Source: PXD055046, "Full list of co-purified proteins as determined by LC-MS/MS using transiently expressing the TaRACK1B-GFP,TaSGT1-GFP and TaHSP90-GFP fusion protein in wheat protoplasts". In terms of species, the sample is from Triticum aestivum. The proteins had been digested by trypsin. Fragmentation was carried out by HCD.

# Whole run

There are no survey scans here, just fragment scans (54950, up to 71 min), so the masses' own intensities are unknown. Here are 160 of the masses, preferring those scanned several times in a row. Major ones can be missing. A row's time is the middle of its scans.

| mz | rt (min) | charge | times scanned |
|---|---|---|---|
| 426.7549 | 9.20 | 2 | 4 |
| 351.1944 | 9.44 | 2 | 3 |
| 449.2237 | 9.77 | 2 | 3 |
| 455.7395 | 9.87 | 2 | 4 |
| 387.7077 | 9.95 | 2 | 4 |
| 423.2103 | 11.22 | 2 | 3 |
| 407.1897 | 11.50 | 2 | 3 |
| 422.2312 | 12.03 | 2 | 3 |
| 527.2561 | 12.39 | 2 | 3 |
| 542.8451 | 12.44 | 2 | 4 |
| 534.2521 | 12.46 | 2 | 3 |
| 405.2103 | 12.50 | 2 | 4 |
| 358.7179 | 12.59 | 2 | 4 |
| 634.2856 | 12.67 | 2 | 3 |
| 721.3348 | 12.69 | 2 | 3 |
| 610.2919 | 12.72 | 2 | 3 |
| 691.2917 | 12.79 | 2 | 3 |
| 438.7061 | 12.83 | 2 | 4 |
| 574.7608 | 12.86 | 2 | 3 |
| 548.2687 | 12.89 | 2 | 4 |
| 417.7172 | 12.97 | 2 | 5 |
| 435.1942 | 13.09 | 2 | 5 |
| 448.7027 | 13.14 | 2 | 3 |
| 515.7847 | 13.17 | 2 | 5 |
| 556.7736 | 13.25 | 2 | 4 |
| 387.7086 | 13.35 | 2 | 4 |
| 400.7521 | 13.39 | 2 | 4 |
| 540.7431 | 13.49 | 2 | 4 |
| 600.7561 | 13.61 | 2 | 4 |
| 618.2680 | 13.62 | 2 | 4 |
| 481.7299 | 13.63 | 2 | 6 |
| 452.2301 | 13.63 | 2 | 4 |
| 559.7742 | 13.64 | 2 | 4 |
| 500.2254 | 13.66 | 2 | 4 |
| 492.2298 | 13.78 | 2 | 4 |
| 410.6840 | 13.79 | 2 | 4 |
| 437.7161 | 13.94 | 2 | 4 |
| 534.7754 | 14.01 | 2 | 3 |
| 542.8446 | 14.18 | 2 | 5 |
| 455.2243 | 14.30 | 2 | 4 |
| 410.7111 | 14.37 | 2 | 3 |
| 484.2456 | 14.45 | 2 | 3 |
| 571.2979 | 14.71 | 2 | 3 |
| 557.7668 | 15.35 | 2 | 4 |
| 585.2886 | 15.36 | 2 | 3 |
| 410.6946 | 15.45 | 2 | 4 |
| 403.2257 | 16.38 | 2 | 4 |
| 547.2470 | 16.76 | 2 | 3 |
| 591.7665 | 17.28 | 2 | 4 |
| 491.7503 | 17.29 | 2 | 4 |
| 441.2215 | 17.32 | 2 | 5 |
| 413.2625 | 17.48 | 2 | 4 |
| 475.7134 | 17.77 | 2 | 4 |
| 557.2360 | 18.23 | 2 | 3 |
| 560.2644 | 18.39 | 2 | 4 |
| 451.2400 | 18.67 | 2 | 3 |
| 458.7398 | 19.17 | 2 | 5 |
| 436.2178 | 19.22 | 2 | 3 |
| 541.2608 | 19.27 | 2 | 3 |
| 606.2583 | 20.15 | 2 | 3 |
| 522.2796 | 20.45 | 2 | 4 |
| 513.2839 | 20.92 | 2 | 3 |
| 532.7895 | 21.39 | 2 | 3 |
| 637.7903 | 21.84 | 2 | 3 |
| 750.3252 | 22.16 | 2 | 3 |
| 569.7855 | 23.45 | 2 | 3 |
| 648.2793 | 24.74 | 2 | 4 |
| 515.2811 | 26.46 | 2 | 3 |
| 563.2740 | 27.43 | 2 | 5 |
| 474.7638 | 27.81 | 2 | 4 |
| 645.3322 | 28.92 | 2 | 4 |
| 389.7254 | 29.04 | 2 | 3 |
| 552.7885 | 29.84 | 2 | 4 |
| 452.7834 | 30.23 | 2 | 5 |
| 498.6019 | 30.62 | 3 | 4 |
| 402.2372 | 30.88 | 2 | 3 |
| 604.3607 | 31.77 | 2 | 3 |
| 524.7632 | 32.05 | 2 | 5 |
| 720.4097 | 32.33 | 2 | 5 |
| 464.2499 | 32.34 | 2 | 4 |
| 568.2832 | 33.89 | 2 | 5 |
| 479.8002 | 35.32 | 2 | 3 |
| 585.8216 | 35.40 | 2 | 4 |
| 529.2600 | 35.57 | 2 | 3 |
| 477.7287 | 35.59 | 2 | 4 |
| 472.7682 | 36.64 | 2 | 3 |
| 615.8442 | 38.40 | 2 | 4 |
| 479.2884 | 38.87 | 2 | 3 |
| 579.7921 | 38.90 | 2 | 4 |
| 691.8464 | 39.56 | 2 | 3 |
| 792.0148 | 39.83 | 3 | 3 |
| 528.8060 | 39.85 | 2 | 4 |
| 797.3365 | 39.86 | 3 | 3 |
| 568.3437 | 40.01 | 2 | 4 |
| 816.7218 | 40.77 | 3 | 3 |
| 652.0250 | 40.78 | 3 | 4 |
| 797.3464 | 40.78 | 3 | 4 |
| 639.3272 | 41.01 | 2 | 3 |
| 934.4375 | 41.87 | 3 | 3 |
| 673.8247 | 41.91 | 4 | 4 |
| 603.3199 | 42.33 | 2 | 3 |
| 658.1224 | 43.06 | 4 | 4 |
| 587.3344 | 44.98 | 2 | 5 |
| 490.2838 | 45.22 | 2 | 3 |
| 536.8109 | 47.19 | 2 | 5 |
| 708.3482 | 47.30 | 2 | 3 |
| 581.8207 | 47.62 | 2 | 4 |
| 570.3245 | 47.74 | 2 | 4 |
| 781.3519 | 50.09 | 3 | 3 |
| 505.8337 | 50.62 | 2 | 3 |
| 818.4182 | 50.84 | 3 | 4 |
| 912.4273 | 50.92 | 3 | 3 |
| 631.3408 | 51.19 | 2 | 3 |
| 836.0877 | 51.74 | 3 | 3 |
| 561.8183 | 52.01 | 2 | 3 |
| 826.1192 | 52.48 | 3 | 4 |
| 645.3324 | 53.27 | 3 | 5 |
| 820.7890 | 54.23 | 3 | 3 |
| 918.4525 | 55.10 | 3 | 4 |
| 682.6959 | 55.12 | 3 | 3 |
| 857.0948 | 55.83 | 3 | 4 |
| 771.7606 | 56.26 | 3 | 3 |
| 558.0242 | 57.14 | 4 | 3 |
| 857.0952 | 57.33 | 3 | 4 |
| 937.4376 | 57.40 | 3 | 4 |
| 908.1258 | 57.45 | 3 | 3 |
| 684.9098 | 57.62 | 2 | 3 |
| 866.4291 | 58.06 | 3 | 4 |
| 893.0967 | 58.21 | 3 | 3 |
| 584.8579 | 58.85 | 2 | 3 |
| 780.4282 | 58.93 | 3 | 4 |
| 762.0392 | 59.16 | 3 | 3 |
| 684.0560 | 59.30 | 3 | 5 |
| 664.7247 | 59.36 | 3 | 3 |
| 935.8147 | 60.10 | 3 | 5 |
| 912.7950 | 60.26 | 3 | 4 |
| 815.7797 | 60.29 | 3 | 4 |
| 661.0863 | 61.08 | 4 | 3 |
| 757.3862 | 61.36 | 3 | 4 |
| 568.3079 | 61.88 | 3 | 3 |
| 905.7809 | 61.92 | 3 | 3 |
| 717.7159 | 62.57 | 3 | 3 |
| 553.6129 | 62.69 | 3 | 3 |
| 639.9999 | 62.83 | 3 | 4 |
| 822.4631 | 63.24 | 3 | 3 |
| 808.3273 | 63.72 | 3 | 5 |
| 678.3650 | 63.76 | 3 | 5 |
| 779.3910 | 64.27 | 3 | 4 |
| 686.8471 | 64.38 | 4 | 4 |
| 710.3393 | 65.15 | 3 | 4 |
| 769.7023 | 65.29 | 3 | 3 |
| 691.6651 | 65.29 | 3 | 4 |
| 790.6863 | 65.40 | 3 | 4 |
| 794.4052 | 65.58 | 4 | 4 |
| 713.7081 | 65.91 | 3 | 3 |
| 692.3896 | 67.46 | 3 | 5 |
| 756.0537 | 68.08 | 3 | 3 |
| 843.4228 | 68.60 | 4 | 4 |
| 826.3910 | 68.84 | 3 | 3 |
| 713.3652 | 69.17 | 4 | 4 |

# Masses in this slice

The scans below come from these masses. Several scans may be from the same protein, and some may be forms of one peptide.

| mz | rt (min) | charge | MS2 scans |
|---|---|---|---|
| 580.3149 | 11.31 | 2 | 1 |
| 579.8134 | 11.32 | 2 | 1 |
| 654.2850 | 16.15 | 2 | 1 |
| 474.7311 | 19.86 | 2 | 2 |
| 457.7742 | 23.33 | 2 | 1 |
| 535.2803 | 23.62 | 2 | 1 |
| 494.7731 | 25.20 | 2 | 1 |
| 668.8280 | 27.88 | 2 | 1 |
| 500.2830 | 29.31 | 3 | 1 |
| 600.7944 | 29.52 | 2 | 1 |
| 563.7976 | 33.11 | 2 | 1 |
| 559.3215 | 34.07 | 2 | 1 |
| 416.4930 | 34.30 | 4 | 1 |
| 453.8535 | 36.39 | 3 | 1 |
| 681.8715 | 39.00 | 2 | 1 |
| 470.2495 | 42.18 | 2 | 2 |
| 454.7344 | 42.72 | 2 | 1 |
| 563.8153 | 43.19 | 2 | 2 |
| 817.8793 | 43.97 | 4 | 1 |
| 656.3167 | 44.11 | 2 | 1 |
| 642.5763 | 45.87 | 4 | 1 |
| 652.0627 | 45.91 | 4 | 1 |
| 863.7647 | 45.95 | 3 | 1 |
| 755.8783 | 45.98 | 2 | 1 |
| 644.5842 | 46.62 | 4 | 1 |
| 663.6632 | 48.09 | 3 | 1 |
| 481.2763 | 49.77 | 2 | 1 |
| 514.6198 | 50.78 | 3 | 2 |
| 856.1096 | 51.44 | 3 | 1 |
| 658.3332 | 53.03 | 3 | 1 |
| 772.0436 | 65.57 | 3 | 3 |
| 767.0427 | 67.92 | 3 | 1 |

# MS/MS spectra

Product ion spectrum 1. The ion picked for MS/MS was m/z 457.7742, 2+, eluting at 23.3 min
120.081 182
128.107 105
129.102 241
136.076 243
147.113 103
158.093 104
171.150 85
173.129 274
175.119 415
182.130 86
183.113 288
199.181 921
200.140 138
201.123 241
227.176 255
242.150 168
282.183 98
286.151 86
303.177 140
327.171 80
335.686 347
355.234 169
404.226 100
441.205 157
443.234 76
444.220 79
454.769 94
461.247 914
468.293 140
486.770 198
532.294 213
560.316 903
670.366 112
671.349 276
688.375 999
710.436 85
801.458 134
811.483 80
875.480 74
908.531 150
Peak identities: 688.375 y7, 199.181 a2, 461.247 y5, 560.316 y6, 175.119 y1, 335.686 y7-H2O++, 671.349 y7-NH3, 227.176 b2, 355.234 b3, 242.150 LQ internal, 303.177 y3, 801.458 y8, 670.366 y7-H2O, 158.093 y1-NH3, 404.226 y4, 286.151 y3-NH3, 444.220 y5-NH3, 443.234 y5-H2O
Possible peptides:
- LLQVGTGAR (high, 99%)
Protein: Prokaryotic-type class I peptide chain release factors domain-containing protein (LOC123096887, A0A3B6JJ17)

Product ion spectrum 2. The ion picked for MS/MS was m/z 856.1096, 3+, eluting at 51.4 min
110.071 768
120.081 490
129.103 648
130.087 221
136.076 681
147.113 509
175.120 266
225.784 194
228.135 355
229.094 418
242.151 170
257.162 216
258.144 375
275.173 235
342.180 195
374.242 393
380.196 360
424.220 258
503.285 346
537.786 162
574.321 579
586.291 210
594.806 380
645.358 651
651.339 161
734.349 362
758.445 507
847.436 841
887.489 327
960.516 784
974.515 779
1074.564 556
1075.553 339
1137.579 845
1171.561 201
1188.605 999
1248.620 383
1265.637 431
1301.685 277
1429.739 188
Peak identities: 1188.605 b10, 1137.579 y10, 847.436 b7, 960.516 b8, 974.515 y9, 110.071 H immonium, 136.076 Y immonium, 645.358 y6, 129.103 y1-H2O, 574.321 y5, 1074.564 b9, 147.113 y1, 758.445 y7, 1265.637 y11, 229.094 NN internal, 374.242 y3, 1248.620 y11-NH3, 594.806 b10++, 258.144 y2-NH3, 734.349 b6, 380.196 b3, 228.135 IN internal, 503.285 y4, 887.489 y8, 1301.685 b11, 424.220 b7++, 275.173 y2, 130.087 y1-NH3, 257.162 y2-H2O, 586.291 b10-NH3++, 1171.561 b10-NH3, 342.180 INN internal, 1429.739 b12, 242.151 IQ internal, 537.786 b9++, 651.339 b11++
Possible peptides:
- IEHPQELINNIQYSELAAEVQK (high, 99%)
Protein: a variant or close relative of FAD-binding domain-containing protein (CFC21_007413, A0A9R1IRC4)

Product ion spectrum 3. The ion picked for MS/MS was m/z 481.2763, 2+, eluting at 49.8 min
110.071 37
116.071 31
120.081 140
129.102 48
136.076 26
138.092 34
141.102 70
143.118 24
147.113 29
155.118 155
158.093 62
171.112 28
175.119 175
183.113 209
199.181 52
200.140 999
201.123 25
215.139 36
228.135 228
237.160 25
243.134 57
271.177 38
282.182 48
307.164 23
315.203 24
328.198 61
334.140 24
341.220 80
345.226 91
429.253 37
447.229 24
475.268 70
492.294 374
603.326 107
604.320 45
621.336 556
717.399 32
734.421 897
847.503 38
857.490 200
Peak identities: 200.140 a2, 734.421 y6, 621.336 y5, 492.294 y4, 228.135 b2, 175.119 y1, 120.081 F immonium, 603.326 y5-H2O, 345.226 y3, 341.220 b3, 475.268 y4-NH3, 158.093 y1-NH3, 328.198 y3-NH3, 243.134 LE internal, 847.503 y7, 271.177 y2-NH3, 215.139 LE-CO internal, 717.399 y6-NH3, 171.112 GL internal, 334.140 EFG internal, 143.118 GL-CO internal
Possible peptides:
- NLLEFGLR (high, 99%)
Protein: Nicotinate phosphoribosyltransferase (LOC123123673, A0A3B6N350)

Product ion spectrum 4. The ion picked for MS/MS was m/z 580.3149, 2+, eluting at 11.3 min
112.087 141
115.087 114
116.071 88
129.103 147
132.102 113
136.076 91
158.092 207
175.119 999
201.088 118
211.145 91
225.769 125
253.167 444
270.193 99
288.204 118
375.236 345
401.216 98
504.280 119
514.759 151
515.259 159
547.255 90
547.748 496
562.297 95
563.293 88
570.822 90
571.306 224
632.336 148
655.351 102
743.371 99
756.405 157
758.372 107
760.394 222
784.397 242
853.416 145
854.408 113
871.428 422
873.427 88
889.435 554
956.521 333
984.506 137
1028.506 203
Peak identities: 175.119 y1, 889.435 y7, 253.167 b2-NH3, 871.428 b7, 375.236 y3, 956.521 a8, 784.397 b6, 571.306 parent-NH3++, 760.394 y6, 158.092 y1-NH3, 1028.506 y8-NH3, 515.259 y8-NH3++ M+1, 756.405 a6, 514.759 y8-NH3++, 632.336 y5, 853.416 b7-H2O, 112.087 R-NH3 immonium, 984.506 b8, 504.280 y4, 288.204 y2, 854.408 b7-NH3, 655.351 b5, 270.193 b2, 743.371 y6-NH3
Possible peptides:
- LREQQESIR isolated at M+1 (high, 99%)
Protein: Prokaryotic-type class I peptide chain release factors domain-containing protein (LOC123096887, A0A3B6JJ17)

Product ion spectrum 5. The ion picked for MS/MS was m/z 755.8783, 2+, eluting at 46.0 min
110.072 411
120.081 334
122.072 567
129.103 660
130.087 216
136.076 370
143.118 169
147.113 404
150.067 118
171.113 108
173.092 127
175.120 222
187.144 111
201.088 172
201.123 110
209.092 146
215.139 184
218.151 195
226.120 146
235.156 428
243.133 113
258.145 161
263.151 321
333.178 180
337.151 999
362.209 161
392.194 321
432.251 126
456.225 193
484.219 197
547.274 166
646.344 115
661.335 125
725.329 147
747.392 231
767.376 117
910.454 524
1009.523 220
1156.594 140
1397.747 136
Peak identities: 337.151 b3-H2O, 129.103 y1-H2O, 910.454 y8, 147.113 y1, 136.076 Y immonium, 120.081 F immonium, 747.392 y7, 1009.523 y9, 130.087 y1-NH3, 484.219 b4-H2O, 218.151 y2, 333.178 y3, 547.274 y5, 209.092 b2-H2O, 226.120 PQ internal, 1156.594 y10, 432.251 y4, 646.344 y6, 201.123 y2-NH3
Possible peptides:
- EPQFVYTVDVDAK (high, 99%)
Protein: FAD-binding domain-containing protein (CFC21_007413, A0A9R1IRC4)

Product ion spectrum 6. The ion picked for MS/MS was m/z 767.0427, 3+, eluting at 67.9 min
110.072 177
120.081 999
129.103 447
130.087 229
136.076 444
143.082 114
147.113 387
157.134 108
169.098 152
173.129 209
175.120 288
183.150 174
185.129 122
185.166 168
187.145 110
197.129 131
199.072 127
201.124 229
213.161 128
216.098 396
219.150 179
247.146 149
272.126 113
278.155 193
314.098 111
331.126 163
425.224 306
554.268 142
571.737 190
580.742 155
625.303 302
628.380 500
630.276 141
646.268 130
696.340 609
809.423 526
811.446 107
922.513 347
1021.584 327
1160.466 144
Peak identities: 120.081 F immonium, 696.340 y6, 809.423 y7, 129.103 y1-H2O, 216.098 b2, 147.113 y1, 922.513 y8, 1021.584 y9, 425.224 y3, 625.303 y5, 130.087 y1-NH3, 201.124 TV internal, 173.129 TV-CO internal, 278.155 y2, 185.166 VL-CO internal, 331.126 b3, 1160.466 b12-H2O, 554.268 y4, 646.268 b6, 213.161 VL internal, 199.072 b2-NH3, 185.129 LA internal, 143.082 AA internal, 272.126 VGD internal, 314.098 b3-NH3, 157.134 LA-CO internal
Possible peptides:
- SQDSEVGDGTTTVVLLAAEFMK isolated at M+1 (high, 99%)
Protein: T-complex protein 1 subunit eta (CFC21_087470, A0A9R1IH87)

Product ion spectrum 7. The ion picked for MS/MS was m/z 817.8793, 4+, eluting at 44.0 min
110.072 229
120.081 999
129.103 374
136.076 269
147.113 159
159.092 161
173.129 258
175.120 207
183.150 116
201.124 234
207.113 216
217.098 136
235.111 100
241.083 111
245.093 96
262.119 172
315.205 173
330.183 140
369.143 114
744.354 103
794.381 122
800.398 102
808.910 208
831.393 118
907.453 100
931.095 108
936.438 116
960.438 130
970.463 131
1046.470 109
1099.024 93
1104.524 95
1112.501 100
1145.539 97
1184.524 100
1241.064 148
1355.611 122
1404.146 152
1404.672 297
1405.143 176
Peak identities: none
Possible peptides: no reliable match

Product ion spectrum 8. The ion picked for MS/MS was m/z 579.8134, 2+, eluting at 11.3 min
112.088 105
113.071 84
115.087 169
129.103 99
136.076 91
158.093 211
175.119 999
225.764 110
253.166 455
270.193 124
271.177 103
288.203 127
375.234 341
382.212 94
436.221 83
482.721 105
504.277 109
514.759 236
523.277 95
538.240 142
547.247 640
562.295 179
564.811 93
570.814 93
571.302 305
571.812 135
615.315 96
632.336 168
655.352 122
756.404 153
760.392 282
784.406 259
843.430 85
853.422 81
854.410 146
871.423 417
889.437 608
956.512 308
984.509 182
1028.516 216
Peak identities: 175.119 y1, 889.437 y7, 253.166 b2-NH3, 871.423 b7, 375.234 y3, 956.512 a8, 571.302 parent-NH3++, 760.392 y6, 784.406 b6, 514.759 y8-NH3++, 1028.516 y8-NH3, 158.093 y1-NH3, 984.509 b8, 632.336 y5, 756.404 a6, 854.410 b7-NH3, 288.203 y2, 270.193 b2, 655.352 b5, 504.277 y4, 112.088 R-NH3 immonium, 271.177 y2-NH3, 615.315 y5-NH3, 523.277 y8++, 382.212 b3-NH3, 570.814 parent-H2O++, 843.430 a7, 436.221 b7++, 853.422 b7-H2O
Possible peptides:
- LREQQESIR (high, 99%)
Protein: Prokaryotic-type class I peptide chain release factors domain-containing protein (LOC123096887, A0A3B6JJ17)

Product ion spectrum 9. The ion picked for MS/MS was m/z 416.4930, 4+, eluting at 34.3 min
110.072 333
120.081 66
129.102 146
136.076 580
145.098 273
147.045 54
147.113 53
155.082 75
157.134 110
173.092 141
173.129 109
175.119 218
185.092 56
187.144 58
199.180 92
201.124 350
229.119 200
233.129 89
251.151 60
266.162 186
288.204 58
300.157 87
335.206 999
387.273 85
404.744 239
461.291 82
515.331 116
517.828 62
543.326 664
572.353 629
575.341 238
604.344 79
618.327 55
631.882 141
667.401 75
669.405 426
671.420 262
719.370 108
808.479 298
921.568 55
Peak identities: 543.326 y5, 201.124 a2, 110.072 H immonium, 808.479 y7, 145.098 TA-CO internal, 671.420 y6, 404.744 y7++, 575.341 y10++, 175.119 y1, 229.119 b2, 266.162 HK internal, 631.882 y11++, 173.092 TA internal, 300.157 AID internal, 461.291 y8++, 667.401 y12++, 155.082 TA-H2O internal, 517.828 y9++, 251.151 IH internal, 288.204 y2, 921.568 y8
Possible peptides:
- VETAIDLIHKPTGIR (high, 99%)
Protein: Prokaryotic-type class I peptide chain release factors domain-containing protein (LOC123096887, A0A3B6JJ17)

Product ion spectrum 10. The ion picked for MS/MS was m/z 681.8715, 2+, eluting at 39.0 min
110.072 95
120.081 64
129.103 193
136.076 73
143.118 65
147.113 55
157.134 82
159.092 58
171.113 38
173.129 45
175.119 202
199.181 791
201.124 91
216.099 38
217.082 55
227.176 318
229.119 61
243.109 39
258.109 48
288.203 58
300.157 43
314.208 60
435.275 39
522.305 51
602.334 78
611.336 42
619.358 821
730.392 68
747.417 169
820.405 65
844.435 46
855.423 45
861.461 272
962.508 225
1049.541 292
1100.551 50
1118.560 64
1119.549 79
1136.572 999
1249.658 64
Peak identities: 1136.572 y10, 619.358 y5, 199.181 a2, 227.176 b2, 1049.541 y9, 861.461 y7, 962.508 y8, 175.119 y1, 747.417 y6, 201.124 LS internal, 1119.549 y10-NH3, 602.334 y5-NH3, 730.392 y6-NH3, 1249.658 y11, 120.081 F immonium, 1118.560 y10-H2O, 314.208 b3, 288.203 y2, 522.305 y4, 844.435 y7-NH3, 173.129 LS-CO internal, 435.275 y3, 243.109 NQ internal, 216.099 TN internal
Possible peptides:
- LLSSTNQPSFLR (high, 99%)

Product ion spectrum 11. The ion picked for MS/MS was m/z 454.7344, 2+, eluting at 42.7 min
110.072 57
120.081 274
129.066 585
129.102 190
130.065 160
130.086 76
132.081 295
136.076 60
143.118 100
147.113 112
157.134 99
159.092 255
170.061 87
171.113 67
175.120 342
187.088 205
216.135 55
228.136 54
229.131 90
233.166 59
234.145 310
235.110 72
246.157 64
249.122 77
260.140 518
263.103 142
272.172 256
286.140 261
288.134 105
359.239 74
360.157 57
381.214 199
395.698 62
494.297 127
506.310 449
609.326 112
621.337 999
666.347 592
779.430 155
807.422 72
Peak identities: 621.337 y5, 260.140 a2, 506.310 y4, 175.120 y1, 120.081 F immonium, 159.092 W immonium, 263.103 DF internal, 288.134 b2, 229.131 y2-NH3, 359.239 y3, 807.422 y6, 235.110 DF-CO internal, 246.157 y2, 395.698 y6-NH3++
Possible peptides:
- TWDFIAR (high, 99%)
Protein: FAD-binding domain-containing protein (CFC21_007413, A0A9R1IRC4)

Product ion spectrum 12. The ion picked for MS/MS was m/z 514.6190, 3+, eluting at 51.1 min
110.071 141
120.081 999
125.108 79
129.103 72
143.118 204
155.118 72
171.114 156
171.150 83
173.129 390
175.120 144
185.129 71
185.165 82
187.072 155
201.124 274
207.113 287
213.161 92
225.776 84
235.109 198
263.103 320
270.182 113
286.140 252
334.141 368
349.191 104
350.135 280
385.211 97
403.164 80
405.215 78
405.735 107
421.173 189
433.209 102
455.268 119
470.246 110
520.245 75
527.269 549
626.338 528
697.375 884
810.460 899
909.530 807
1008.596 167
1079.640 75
Peak identities: 120.081 F immonium, 810.460 y8, 697.375 y7, 909.530 y9, 527.269 y5, 626.338 y6, 173.129 a2, 334.141 FDA internal, 263.103 FD internal, 207.113 SF-CO internal, 350.135 SFD internal, 201.124 b2, 286.140 DAV internal, 143.118 AV-CO internal, 235.109 SF internal, 421.173 SFDA internal, 1008.596 y10, 171.114 AV internal, 187.072 DA internal, 175.120 y1, 110.071 H immonium, 455.268 y9++, 270.182 AVV internal, 470.246 y4, 405.735 y8++, 349.191 y7++, 433.209 FDAV internal, 385.211 DAVV internal, 213.161 VL internal, 185.165 VL-CO internal, 1079.640 y11, 185.129 LA internal
Possible peptides:
- LSFDAVVLAVGHSAR (high, 99%)
Protein: FAD-binding domain-containing protein (CFC21_007413, A0A9R1IRC4)

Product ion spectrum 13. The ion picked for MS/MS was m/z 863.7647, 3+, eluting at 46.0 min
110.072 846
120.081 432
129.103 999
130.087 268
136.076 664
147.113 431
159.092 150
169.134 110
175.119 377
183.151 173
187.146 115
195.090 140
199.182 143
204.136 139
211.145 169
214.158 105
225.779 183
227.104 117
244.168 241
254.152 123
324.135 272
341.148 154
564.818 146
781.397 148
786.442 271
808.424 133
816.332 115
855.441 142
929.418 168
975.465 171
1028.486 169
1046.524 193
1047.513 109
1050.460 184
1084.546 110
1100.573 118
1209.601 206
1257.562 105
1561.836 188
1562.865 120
Peak identities: 129.103 y1-H2O, 110.072 H immonium, 136.076 Y immonium, 147.113 y1, 324.135 b3, 130.087 y1-NH3, 1209.601 y11, 1046.524 y10, 1561.836 y15, 1028.486 b9, 929.418 b8, 781.397 y15++, 195.090 GH internal, 204.136 y2, 808.424 y8, 254.152 VPG internal, 816.332 b7
Possible peptides:
- EGHVDYDLVPGVVYTHPEVASVGK and a sodium ion in place of a proton (+21.982 Da), position not fixed by the fragments (low, 40%)

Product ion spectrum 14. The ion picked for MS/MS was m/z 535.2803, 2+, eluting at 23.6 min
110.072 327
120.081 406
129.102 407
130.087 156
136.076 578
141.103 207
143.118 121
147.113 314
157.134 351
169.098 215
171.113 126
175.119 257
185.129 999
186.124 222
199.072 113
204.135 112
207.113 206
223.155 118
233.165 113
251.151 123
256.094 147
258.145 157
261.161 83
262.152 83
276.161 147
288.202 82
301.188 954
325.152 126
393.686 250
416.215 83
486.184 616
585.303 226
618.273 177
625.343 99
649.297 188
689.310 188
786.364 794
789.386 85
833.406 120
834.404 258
Peak identities: 185.129 b2, 301.188 y3, 786.364 y8, 486.184 PASDD internal, 129.102 y1-H2O, 157.134 a2, 147.113 y1, 393.686 y8++, 186.124 y2-H2O, 169.098 PA internal, 141.103 PA-CO internal, 689.310 y7, 618.273 y6, 130.087 y1-NH3, 171.113 AV internal, 143.118 AV-CO internal, 204.135 y2, 416.215 y4
Possible peptides:
- LAVPASDDPGK (high, 99%)
Protein: FAD-binding domain-containing protein (CFC21_007413, A0A9R1IRC4)

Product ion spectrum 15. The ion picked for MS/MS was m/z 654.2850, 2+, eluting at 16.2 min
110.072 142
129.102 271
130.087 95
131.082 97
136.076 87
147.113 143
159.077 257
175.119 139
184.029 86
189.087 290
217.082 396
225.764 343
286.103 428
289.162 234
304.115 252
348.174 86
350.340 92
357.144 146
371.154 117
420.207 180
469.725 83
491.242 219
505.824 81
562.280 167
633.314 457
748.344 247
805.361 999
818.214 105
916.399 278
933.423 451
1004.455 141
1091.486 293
Peak identities: 805.361 y9, 633.314 y7, 933.423 y10, 286.103 b3-H2O, 217.082 b2, 1091.486 y12, 189.087 a2, 916.399 y10-NH3, 159.077 SA internal, 304.115 b3, 748.344 y8, 289.162 y3, 491.242 y5, 420.207 y4, 562.280 y6, 357.144 b4-H2O, 1004.455 y11, 175.119 y1, 131.082 SA-CO internal
Possible peptides:
- SESAQGDAAAMGGR (high, 99%)
Protein: T-complex protein 1 subunit eta (CFC21_087470, A0A9R1IH87)

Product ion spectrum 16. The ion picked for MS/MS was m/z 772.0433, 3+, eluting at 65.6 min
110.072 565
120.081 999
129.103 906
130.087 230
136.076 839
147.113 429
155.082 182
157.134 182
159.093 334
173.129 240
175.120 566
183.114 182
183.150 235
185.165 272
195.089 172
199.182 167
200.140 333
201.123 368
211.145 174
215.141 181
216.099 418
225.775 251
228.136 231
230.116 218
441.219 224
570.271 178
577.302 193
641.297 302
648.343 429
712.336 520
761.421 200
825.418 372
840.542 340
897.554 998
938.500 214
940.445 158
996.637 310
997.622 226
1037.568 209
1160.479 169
Peak identities: 120.081 F immonium, 129.103 y1-H2O, 712.336 y6, 147.113 y1, 216.099 b2, 825.418 y7, 641.297 y5, 130.087 y1-NH3, 441.219 y3, 938.500 y8, 1037.568 y9, 761.421 y7-CH4SO, 577.302 y5-CH4SO, 1160.479 b12-H2O
Possible peptides:
- SQDSEVGDGTTTVVLLAAEFM(ox)K (fairly high, 90%)
Protein: T-complex protein 1 subunit eta (CFC21_087470, A0A9R1IH87)

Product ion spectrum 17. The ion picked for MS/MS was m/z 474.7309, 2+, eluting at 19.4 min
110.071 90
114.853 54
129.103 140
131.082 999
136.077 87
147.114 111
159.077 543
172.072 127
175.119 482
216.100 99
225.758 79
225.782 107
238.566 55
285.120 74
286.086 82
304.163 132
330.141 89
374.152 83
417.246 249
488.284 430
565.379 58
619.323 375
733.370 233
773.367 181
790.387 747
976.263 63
Peak identities: 131.082 a2, 790.387 y7, 159.077 b2, 175.119 y1, 488.284 y4, 619.323 y5, 417.246 y3, 733.370 y6, 773.367 y7-NH3, 304.163 y2, 172.072 GN internal, 216.100 b3, 330.141 b4, 374.152 AGNM internal
Possible peptides:
- SAGNMAIER (high, 99%)
Protein: T-complex protein 1 subunit eta (CFC21_087470, A0A9R1IH87)

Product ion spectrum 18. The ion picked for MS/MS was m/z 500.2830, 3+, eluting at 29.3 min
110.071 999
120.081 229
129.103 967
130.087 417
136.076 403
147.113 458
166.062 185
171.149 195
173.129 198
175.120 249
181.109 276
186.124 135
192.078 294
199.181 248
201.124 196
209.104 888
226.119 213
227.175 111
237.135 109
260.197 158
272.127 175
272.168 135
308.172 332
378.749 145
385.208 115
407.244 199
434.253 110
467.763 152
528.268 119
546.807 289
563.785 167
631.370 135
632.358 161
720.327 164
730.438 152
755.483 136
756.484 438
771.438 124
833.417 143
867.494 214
Peak identities: 110.071 H immonium, 129.103 y1-H2O, 209.104 b2, 147.113 y1, 130.087 y1-NH3, 308.172 b3, 546.807 y9++, 181.109 a2, 199.181 LL-CO internal, 867.494 y7, 226.119 PQ internal, 407.244 b4, 563.785 b10++, 632.358 b6, 260.197 y2, 730.438 y6, 631.370 y5, 385.208 b7++, 227.175 LL internal, 434.253 y7++, 237.135 HV internal
Possible peptides:
- AHVVPQHVEELLK (high, 99%)
Protein: Nicotinate phosphoribosyltransferase (LOC123123673, A0A3B6N350)

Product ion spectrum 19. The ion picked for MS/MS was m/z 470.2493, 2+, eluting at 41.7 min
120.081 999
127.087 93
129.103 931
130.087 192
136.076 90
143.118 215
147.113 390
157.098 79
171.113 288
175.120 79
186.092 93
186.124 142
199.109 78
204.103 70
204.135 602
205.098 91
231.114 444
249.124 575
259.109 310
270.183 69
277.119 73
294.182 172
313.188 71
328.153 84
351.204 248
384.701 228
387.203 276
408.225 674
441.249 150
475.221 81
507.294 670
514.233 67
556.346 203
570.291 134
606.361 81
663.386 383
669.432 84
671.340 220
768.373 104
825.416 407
Peak identities: 120.081 F immonium, 129.103 y1-H2O, 408.225 y4, 507.294 y5, 204.135 y2, 249.124 a2, 147.113 y1, 663.386 y7, 259.109 b2-H2O, 351.204 y3, 130.087 y1-NH3, 186.124 y2-H2O, 205.098 FG internal, 606.361 y6, 157.098 GV internal, 277.119 b2, 313.188 GVVG internal
Possible peptides:
- EFGVVGFGK (high, 99%)
Protein: Nicotinate phosphoribosyltransferase (LOC123123673, A0A3B6N350)

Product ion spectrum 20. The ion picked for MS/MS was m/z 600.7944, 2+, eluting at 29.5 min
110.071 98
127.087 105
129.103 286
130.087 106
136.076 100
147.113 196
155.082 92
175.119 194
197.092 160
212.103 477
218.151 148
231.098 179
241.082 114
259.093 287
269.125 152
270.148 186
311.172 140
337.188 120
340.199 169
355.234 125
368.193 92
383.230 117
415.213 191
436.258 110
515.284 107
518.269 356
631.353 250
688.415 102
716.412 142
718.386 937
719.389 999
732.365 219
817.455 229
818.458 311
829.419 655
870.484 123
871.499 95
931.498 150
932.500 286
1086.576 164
Peak identities: 829.419 y7, 259.093 b2, 732.365 y6, 175.119 y1, 415.213 y7++, 231.098 a2, 241.082 b2-H2O
Possible peptides:
- EELPSLNENR (fairly high, 90%)
Protein: Nicotinate phosphoribosyltransferase (LOC123123673, A0A3B6N350)
Likely also present: IGPNVSISANAR [z=2] - 518.269 y5, 631.353 y6, 718.386 y7, 817.455 y8, 931.498 y9

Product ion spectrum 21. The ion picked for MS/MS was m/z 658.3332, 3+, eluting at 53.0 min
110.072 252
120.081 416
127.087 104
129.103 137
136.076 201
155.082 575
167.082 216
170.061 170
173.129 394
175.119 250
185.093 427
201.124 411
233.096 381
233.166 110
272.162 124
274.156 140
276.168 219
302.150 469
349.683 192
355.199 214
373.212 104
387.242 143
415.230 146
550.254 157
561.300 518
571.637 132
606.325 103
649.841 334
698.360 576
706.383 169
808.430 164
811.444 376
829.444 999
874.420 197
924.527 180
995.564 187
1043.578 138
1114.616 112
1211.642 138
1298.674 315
Peak identities: 698.360 y6, 155.082 PG internal, 561.300 y5, 302.150 PGF internal, 120.081 F immonium, 201.124 IS internal, 173.129 IS-CO internal, 233.096 a2, 811.444 y7, 649.841 y12++, 1298.674 y12, 110.072 H immonium, 175.119 y1, 276.168 y2, 349.683 y6++, 995.564 y9, 924.527 y8, 706.383 y13++, 808.430 y15++, 1211.642 y11, 571.637 y16+++, 127.087 PG-CO internal, 606.325 y11++
Possible peptides:
- EMPGFISSEALLHGVETR (high, 99%)
Protein: FAD-binding domain-containing protein (CFC21_007413, A0A9R1IRC4)

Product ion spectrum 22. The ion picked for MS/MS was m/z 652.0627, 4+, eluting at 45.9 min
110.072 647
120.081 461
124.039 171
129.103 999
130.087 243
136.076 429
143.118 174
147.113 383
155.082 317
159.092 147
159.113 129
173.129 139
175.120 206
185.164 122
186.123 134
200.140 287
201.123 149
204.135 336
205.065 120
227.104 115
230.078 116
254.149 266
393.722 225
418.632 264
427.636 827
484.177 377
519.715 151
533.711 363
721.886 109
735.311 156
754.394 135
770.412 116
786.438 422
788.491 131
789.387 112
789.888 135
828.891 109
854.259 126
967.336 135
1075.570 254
Peak identities: 129.103 y1-H2O, 427.636 b7++, 110.072 H immonium, 136.076 Y immonium, 786.438 y8, 147.113 y1, 484.177 b8++, 533.711 b9++, 204.135 y2, 155.082 PG internal, 254.149 VPG internal, 418.632 b7-H2O++, 130.087 y1-NH3, 393.722 y8++, 186.123 y2-H2O, 854.259 b7, 770.412 y15++, 227.104 PE internal, 721.886 y14++
Possible peptides:
- EGHVDYDLVPGVVYTHPEVASVGK with a calcium ion in place of two protons (+37.947 Da); the site is not settled (low, 40%)

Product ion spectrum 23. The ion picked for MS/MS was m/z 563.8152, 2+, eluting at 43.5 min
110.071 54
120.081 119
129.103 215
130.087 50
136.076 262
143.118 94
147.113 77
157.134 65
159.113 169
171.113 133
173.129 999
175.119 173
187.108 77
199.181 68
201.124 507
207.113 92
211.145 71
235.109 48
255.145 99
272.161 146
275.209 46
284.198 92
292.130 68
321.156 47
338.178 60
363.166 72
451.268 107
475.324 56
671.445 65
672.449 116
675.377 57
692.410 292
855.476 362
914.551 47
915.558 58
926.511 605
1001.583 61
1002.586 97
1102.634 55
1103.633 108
Peak identities: 173.129 a2, 926.511 y7, 201.124 b2, 855.476 y6, 692.410 y5, 136.076 Y immonium, 175.119 y1, 272.161 b3, 451.268 y3, 207.113 AY-CO internal, 363.166 AYQ internal, 292.130 YQ internal, 675.377 y5-NH3, 235.109 AY internal, 321.156 y2-NH3
Possible peptides:
- SLAYQILYR (low, 50%)
- SLAYQIIYR (low, 50%)
Mass alone cannot separate the I and L versions.
Protein: Small ribosomal subunit protein uS7c (rps7, A0A5P8KM67)

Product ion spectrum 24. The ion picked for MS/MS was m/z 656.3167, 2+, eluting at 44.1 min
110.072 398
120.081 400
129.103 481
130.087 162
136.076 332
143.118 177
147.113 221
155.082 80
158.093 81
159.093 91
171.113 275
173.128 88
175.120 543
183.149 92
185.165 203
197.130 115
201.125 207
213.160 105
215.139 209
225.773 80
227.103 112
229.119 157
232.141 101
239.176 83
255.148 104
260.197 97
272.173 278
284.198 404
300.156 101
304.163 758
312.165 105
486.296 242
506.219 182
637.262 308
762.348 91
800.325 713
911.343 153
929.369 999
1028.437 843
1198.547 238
Peak identities: 929.369 y7, 1028.437 y8, 304.163 y2, 800.325 y6, 175.120 y1, 284.198 b3, 136.076 Y immonium, 637.262 y5, 171.113 b2, 1198.547 y10, 201.125 VE-CO internal, 185.165 IV-CO internal, 506.219 y4, 143.118 a2, 229.119 VE internal, 213.160 IV internal, 158.093 y1-NH3
Possible peptides:
- LGIVEYMSDER (high, 99%)
Protein: FAD-binding domain-containing protein (CFC21_007413, A0A9R1IRC4)

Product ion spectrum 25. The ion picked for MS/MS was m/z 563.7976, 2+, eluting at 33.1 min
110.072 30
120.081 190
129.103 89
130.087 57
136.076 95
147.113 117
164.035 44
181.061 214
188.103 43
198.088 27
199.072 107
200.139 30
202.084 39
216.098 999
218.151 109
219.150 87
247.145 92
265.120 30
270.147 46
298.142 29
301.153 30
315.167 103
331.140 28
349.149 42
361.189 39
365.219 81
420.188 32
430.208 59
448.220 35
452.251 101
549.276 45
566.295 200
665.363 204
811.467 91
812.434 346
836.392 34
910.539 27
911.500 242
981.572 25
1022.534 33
Peak identities: 216.098 b2, 812.434 y7, 911.500 y8, 665.363 y6, 566.295 y5, 120.081 F immonium, 147.113 y1, 218.151 y2, 199.072 b2-NH3, 315.167 b3, 452.251 y4, 247.145 VF internal, 129.103 y1-H2O, 219.150 VF-CO internal, 365.219 y3, 130.087 y1-NH3, 188.103 a2, 349.149 NSF internal, 361.189 FVN internal, 202.084 NS internal, 448.220 FVNS internal, 1022.534 y9-NH3, 420.188 NSFA internal, 200.139 y2-H2O, 301.153 VNS internal, 298.142 b3-NH3, 331.140 NSF-H2O internal, 198.088 b2-H2O
Possible peptides:
- SQVFVNSFAK (high, 99%)
Protein: T-complex protein 1 subunit eta (CFC21_087470, A0A9R1IH87)

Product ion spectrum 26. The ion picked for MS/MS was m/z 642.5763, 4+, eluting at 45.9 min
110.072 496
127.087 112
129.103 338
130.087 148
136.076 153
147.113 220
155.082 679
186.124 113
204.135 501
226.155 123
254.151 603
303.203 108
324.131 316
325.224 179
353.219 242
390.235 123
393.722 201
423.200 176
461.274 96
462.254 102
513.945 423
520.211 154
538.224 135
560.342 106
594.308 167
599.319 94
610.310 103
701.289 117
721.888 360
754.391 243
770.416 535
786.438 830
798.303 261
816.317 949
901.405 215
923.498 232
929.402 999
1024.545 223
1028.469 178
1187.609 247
Peak identities: 929.402 b8, 816.317 b7, 786.438 y8, 155.082 PG internal, 254.151 VPG internal, 770.416 y15++, 204.135 y2, 110.072 H immonium, 513.945 y15+++, 721.888 y14++, 129.103 y1-H2O, 324.131 b3, 798.303 b7-H2O, 1187.609 y11, 353.219 VPGV internal, 923.498 y9, 1024.545 y10, 147.113 y1, 901.405 a8, 393.722 y8++, 1028.469 b9, 423.200 b4, 594.308 y11++, 520.211 b5-H2O, 136.076 Y immonium, 130.087 y1-NH3, 538.224 b5, 390.235 y4, 701.289 b6, 186.124 y2-H2O, 127.087 PG-CO internal, 303.203 y3, 560.342 y6, 462.254 y9++, 461.274 y5
Possible peptides:
- EGHVDYDLVPGVVYTHPEVASVGK (high, 99%)

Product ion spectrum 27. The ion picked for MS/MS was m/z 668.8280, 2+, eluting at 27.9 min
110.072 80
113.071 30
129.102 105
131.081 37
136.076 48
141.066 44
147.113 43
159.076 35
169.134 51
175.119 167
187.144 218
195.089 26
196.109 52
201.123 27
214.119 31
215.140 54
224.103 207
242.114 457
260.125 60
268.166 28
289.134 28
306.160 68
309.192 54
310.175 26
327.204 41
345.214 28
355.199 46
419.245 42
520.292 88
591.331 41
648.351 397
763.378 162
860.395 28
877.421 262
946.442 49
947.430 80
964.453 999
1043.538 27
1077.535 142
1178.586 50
Peak identities: 964.453 y9, 242.114 b3-H2O, 648.351 y6, 877.421 y8, 187.144 TI-CO internal, 175.119 y1, 763.378 y7, 1077.535 y10, 520.292 y4, 947.430 y9-NH3, 306.160 y2, 260.125 b3, 215.140 TI internal, 1178.586 y11, 946.442 y9-H2O, 355.199 b4-H2O, 141.066 b2-H2O, 419.245 y3, 591.331 y5, 131.081 a2, 159.076 b2, 860.395 y8-NH3, 289.134 y2-NH3, 201.123 IS internal
Possible peptides:
- GTTISNDGATIMR (high, 99%)
Protein: T-complex protein 1 subunit eta (CFC21_087470, A0A9R1IH87)

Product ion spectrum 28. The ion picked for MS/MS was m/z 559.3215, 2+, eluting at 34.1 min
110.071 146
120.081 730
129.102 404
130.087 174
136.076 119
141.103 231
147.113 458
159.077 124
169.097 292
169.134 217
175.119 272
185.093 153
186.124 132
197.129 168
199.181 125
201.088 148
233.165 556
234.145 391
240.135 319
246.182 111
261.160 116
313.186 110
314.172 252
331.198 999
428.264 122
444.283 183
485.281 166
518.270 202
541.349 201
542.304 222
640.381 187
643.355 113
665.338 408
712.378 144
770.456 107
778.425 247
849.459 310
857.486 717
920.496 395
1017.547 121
Peak identities: 120.081 F immonium, 857.486 y8, 233.165 a2, 175.119 y1, 541.349 y5, 261.160 b2, 770.456 y7
Possible peptides:
- FISTQGPLVR (medium, 70%)
Protein: protein-tyrosine-phosphatase (A0A3B6C436), if the peptide is right

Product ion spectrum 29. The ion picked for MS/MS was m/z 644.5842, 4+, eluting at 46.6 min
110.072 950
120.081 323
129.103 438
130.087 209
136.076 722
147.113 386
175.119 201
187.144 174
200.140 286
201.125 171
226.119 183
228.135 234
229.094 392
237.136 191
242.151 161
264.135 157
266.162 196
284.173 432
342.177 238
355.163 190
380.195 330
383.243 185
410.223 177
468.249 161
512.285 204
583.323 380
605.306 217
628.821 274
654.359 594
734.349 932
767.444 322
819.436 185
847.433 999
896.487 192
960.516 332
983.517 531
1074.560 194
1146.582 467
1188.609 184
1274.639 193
Peak identities: 847.433 b7, 110.072 H immonium, 734.349 b6, 136.076 Y immonium, 654.359 y6, 983.517 y9, 1146.582 y10, 129.103 y1-H2O, 284.173 y2, 229.094 NN internal, 147.113 y1, 583.323 y5, 960.516 b8, 380.195 b3, 767.444 y7, 200.140 IN-CO internal, 628.821 y11-H2O++, 342.177 INN internal, 228.135 IN internal, 605.306 b5, 130.087 y1-NH3, 512.285 y4, 266.162 y2-H2O, 1074.560 b9, 1274.639 y11, 896.487 y8, 237.136 VH internal, 355.163 PQE internal, 819.436 a7, 383.243 y3, 1188.609 b10, 226.119 PQ internal, 242.151 IQ internal, 468.249 PQEL internal
Possible peptides:
- IEHPQELINNIQYSELAAEVHK (high, 99%)
Protein: FAD-binding domain-containing protein (CFC21_007413, A0A9R1IRC4)

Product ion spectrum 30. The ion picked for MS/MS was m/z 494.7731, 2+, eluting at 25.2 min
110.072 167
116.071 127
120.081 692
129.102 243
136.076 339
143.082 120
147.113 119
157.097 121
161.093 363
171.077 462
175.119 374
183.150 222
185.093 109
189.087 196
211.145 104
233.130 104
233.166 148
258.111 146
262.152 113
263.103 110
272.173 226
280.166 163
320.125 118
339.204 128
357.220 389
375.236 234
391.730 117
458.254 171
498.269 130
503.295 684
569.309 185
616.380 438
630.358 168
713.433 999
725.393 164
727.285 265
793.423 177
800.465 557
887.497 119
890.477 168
Peak identities: 713.433 y6, 503.295 y4, 800.465 y7, 171.077 b2-H2O, 616.380 y5, 357.220 y6++, 175.119 y1, 161.093 a2, 375.236 y3, 183.150 PL-CO internal, 189.087 b2, 258.111 b3-H2O, 339.204 PLQ internal, 157.097 SP-CO internal, 887.497 y8, 391.730 y7-H2O++, 262.152 y2, 185.093 SP internal, 211.145 PL internal
Possible peptides:
- TSSPLQISR (high, 99%)
Protein: FAD-binding domain-containing protein (CFC21_007413, A0A9R1IRC4)

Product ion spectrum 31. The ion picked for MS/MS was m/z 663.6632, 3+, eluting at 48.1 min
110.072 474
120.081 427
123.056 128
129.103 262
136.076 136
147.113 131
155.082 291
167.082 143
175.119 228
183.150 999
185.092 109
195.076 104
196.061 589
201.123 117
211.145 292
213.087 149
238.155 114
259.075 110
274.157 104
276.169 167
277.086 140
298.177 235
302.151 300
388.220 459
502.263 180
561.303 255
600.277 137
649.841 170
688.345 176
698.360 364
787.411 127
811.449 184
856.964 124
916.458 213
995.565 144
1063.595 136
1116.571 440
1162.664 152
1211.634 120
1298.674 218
Compared with scan 21, this peptide measures about 15.99 Da heavier. Shared peaks include that scan's y2, y5, y6, y7, y9, y11, y12 and y12++.
Peak identities: 110.072 H immonium, 120.081 F immonium, 698.360 y6, 302.151 PGF internal, 561.303 y5, 175.119 y1, 1298.674 y12, 811.449 y7, 649.841 y12++, 276.169 y2, 213.087 b2-CH4SO, 995.565 y9, 277.086 b2, 856.964 y16++, 1211.634 y11, 259.075 b2-H2O
Possible peptides:
- EM(ox)PGFISSEALLHGVETR (high, 99%)
Protein: FAD-binding domain-containing protein (CFC21_007413, A0A9R1IRC4)

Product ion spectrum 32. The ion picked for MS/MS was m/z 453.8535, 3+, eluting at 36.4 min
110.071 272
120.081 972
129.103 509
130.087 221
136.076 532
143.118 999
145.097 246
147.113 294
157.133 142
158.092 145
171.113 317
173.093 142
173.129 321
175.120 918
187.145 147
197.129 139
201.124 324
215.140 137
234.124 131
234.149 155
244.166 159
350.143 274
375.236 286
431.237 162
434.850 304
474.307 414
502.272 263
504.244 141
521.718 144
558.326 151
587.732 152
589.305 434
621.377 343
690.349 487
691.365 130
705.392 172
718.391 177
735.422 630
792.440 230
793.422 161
Peak identities: 120.081 F immonium, 175.120 y1, 434.850 y11+++, 587.732 y9++, 158.092 a3, 521.718 y8-NH3++, 504.244 y4
Possible peptides:
- GGADQFIEEAER with a calcium ion in place of two protons (+37.947 Da) (unlocalised) (very low, 35%)
Protein: T-complex protein 1 subunit eta (CFC21_087470, A0A9R1IH87), if the peptide is right

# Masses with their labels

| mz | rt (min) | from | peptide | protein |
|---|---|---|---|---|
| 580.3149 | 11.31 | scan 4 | LREQQESIR isolated at M+1 | Prokaryotic-type class I peptide chain release factors domain-containing protein (A0A3B6JJ17) |
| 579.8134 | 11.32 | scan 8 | LREQQESIR | Prokaryotic-type class I peptide chain release factors domain-containing protein (A0A3B6JJ17) |
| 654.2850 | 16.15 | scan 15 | SESAQGDAAAMGGR | T-complex protein 1 subunit eta (A0A9R1IH87) |
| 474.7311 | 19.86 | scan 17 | SAGNMAIER | T-complex protein 1 subunit eta (A0A9R1IH87) |
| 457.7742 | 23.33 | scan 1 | LLQVGTGAR | Prokaryotic-type class I peptide chain release factors domain-containing protein (A0A3B6JJ17) |
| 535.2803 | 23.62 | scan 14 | LAVPASDDPGK | FAD-binding domain-containing protein (A0A9R1IRC4) |
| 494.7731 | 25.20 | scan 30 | TSSPLQISR | FAD-binding domain-containing protein (A0A9R1IRC4) |
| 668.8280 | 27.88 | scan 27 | GTTISNDGATIMR | T-complex protein 1 subunit eta (A0A9R1IH87) |
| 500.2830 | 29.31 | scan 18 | AHVVPQHVEELLK | Nicotinate phosphoribosyltransferase (A0A3B6N350) |
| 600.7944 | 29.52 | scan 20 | EELPSLNENR | Nicotinate phosphoribosyltransferase (A0A3B6N350) |
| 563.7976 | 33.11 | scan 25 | SQVFVNSFAK | T-complex protein 1 subunit eta (A0A9R1IH87) |
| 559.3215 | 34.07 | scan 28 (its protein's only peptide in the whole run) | FISTQGPLVR (uncertain) | protein-tyrosine-phosphatase (A0A3B6C436), if the peptide is right (rests on one peptide) |
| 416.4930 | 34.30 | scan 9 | VETAIDLIHKPTGIR | Prokaryotic-type class I peptide chain release factors domain-containing protein (A0A3B6JJ17) |
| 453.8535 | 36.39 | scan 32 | GGADQFIEEAER + a calcium ion in place of two protons (+37.947 Da) (site open) (only a guess) | T-complex protein 1 subunit eta (A0A9R1IH87), if the peptide is right |
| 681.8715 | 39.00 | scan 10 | LLSSTNQPSFLR | - |
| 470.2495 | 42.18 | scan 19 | EFGVVGFGK | Nicotinate phosphoribosyltransferase (A0A3B6N350) |
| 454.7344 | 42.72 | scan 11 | TWDFIAR | FAD-binding domain-containing protein (A0A9R1IRC4) |
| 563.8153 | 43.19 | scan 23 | SLAYQILYR (I or L uncertain) | rps7 |
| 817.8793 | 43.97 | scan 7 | unknown | - |
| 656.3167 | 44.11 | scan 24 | LGIVEYMSDER | FAD-binding domain-containing protein (A0A9R1IRC4) |
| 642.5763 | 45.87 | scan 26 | EGHVDYDLVPGVVYTHPEVASVGK | - |
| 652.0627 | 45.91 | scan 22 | EGHVDYDLVPGVVYTHPEVASVGK, carrying a calcium ion in place of two protons (+37.947 Da) at an undetermined site (only a guess) | - |
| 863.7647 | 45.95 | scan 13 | EGHVDYDLVPGVVYTHPEVASVGK, carrying a sodium ion in place of a proton (+21.982 Da) at an undetermined site (only a guess) | - |
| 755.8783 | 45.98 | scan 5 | EPQFVYTVDVDAK | FAD-binding domain-containing protein (A0A9R1IRC4) |
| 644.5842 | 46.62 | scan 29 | IEHPQELINNIQYSELAAEVHK | FAD-binding domain-containing protein (A0A9R1IRC4) |
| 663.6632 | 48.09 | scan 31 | EM(ox)PGFISSEALLHGVETR | FAD-binding domain-containing protein (A0A9R1IRC4) |
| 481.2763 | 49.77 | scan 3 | NLLEFGLR | Nicotinate phosphoribosyltransferase (A0A3B6N350) |
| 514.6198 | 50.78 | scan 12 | LSFDAVVLAVGHSAR | FAD-binding domain-containing protein (A0A9R1IRC4) |
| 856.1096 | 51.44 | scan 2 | IEHPQELINNIQYSELAAEVQK | a variant or close relative of FAD-binding domain-containing protein (A0A9R1IRC4) |
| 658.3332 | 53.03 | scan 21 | EMPGFISSEALLHGVETR | FAD-binding domain-containing protein (A0A9R1IRC4) |
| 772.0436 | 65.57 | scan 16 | SQDSEVGDGTTTVVLLAAEFM(ox)K | T-complex protein 1 subunit eta (A0A9R1IH87) |
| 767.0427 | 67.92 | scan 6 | SQDSEVGDGTTTVVLLAAEFMK isolated at M+1 | T-complex protein 1 subunit eta (A0A9R1IH87) |

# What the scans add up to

- Scans 1, 4, 8 and 9: 3 peptides of Prokaryotic-type class I peptide chain release factors domain-containing protein (LOC123096887, A0A3B6JJ17). These scans cover residues 320-334, 363-371 and 375-383 of its 443 residues.
- Scans 2, 5, 11, 12, 14, 21, 24, 29, 30 and 31: 9 peptides of FAD-binding domain-containing protein (CFC21_007413, A0A9R1IRC4) or of its close relatives.
- Scans 3, 18, 19 and 20: 4 peptides of Nicotinate phosphoribosyltransferase (LOC123123673, A0A3B6N350). These scans cover residues 177-184, 356-364, 479-491 and 519-528 of its 577 residues.
- Scans 6, 15, 16, 17, 25 and 27: 5 peptides of T-complex protein 1 subunit eta (CFC21_087470, A0A9R1IH87). These scans cover residues 57-69, 87-108, 129-137, 433-442 and 528-541 of its 557 residues. Scan 32 may belong here too.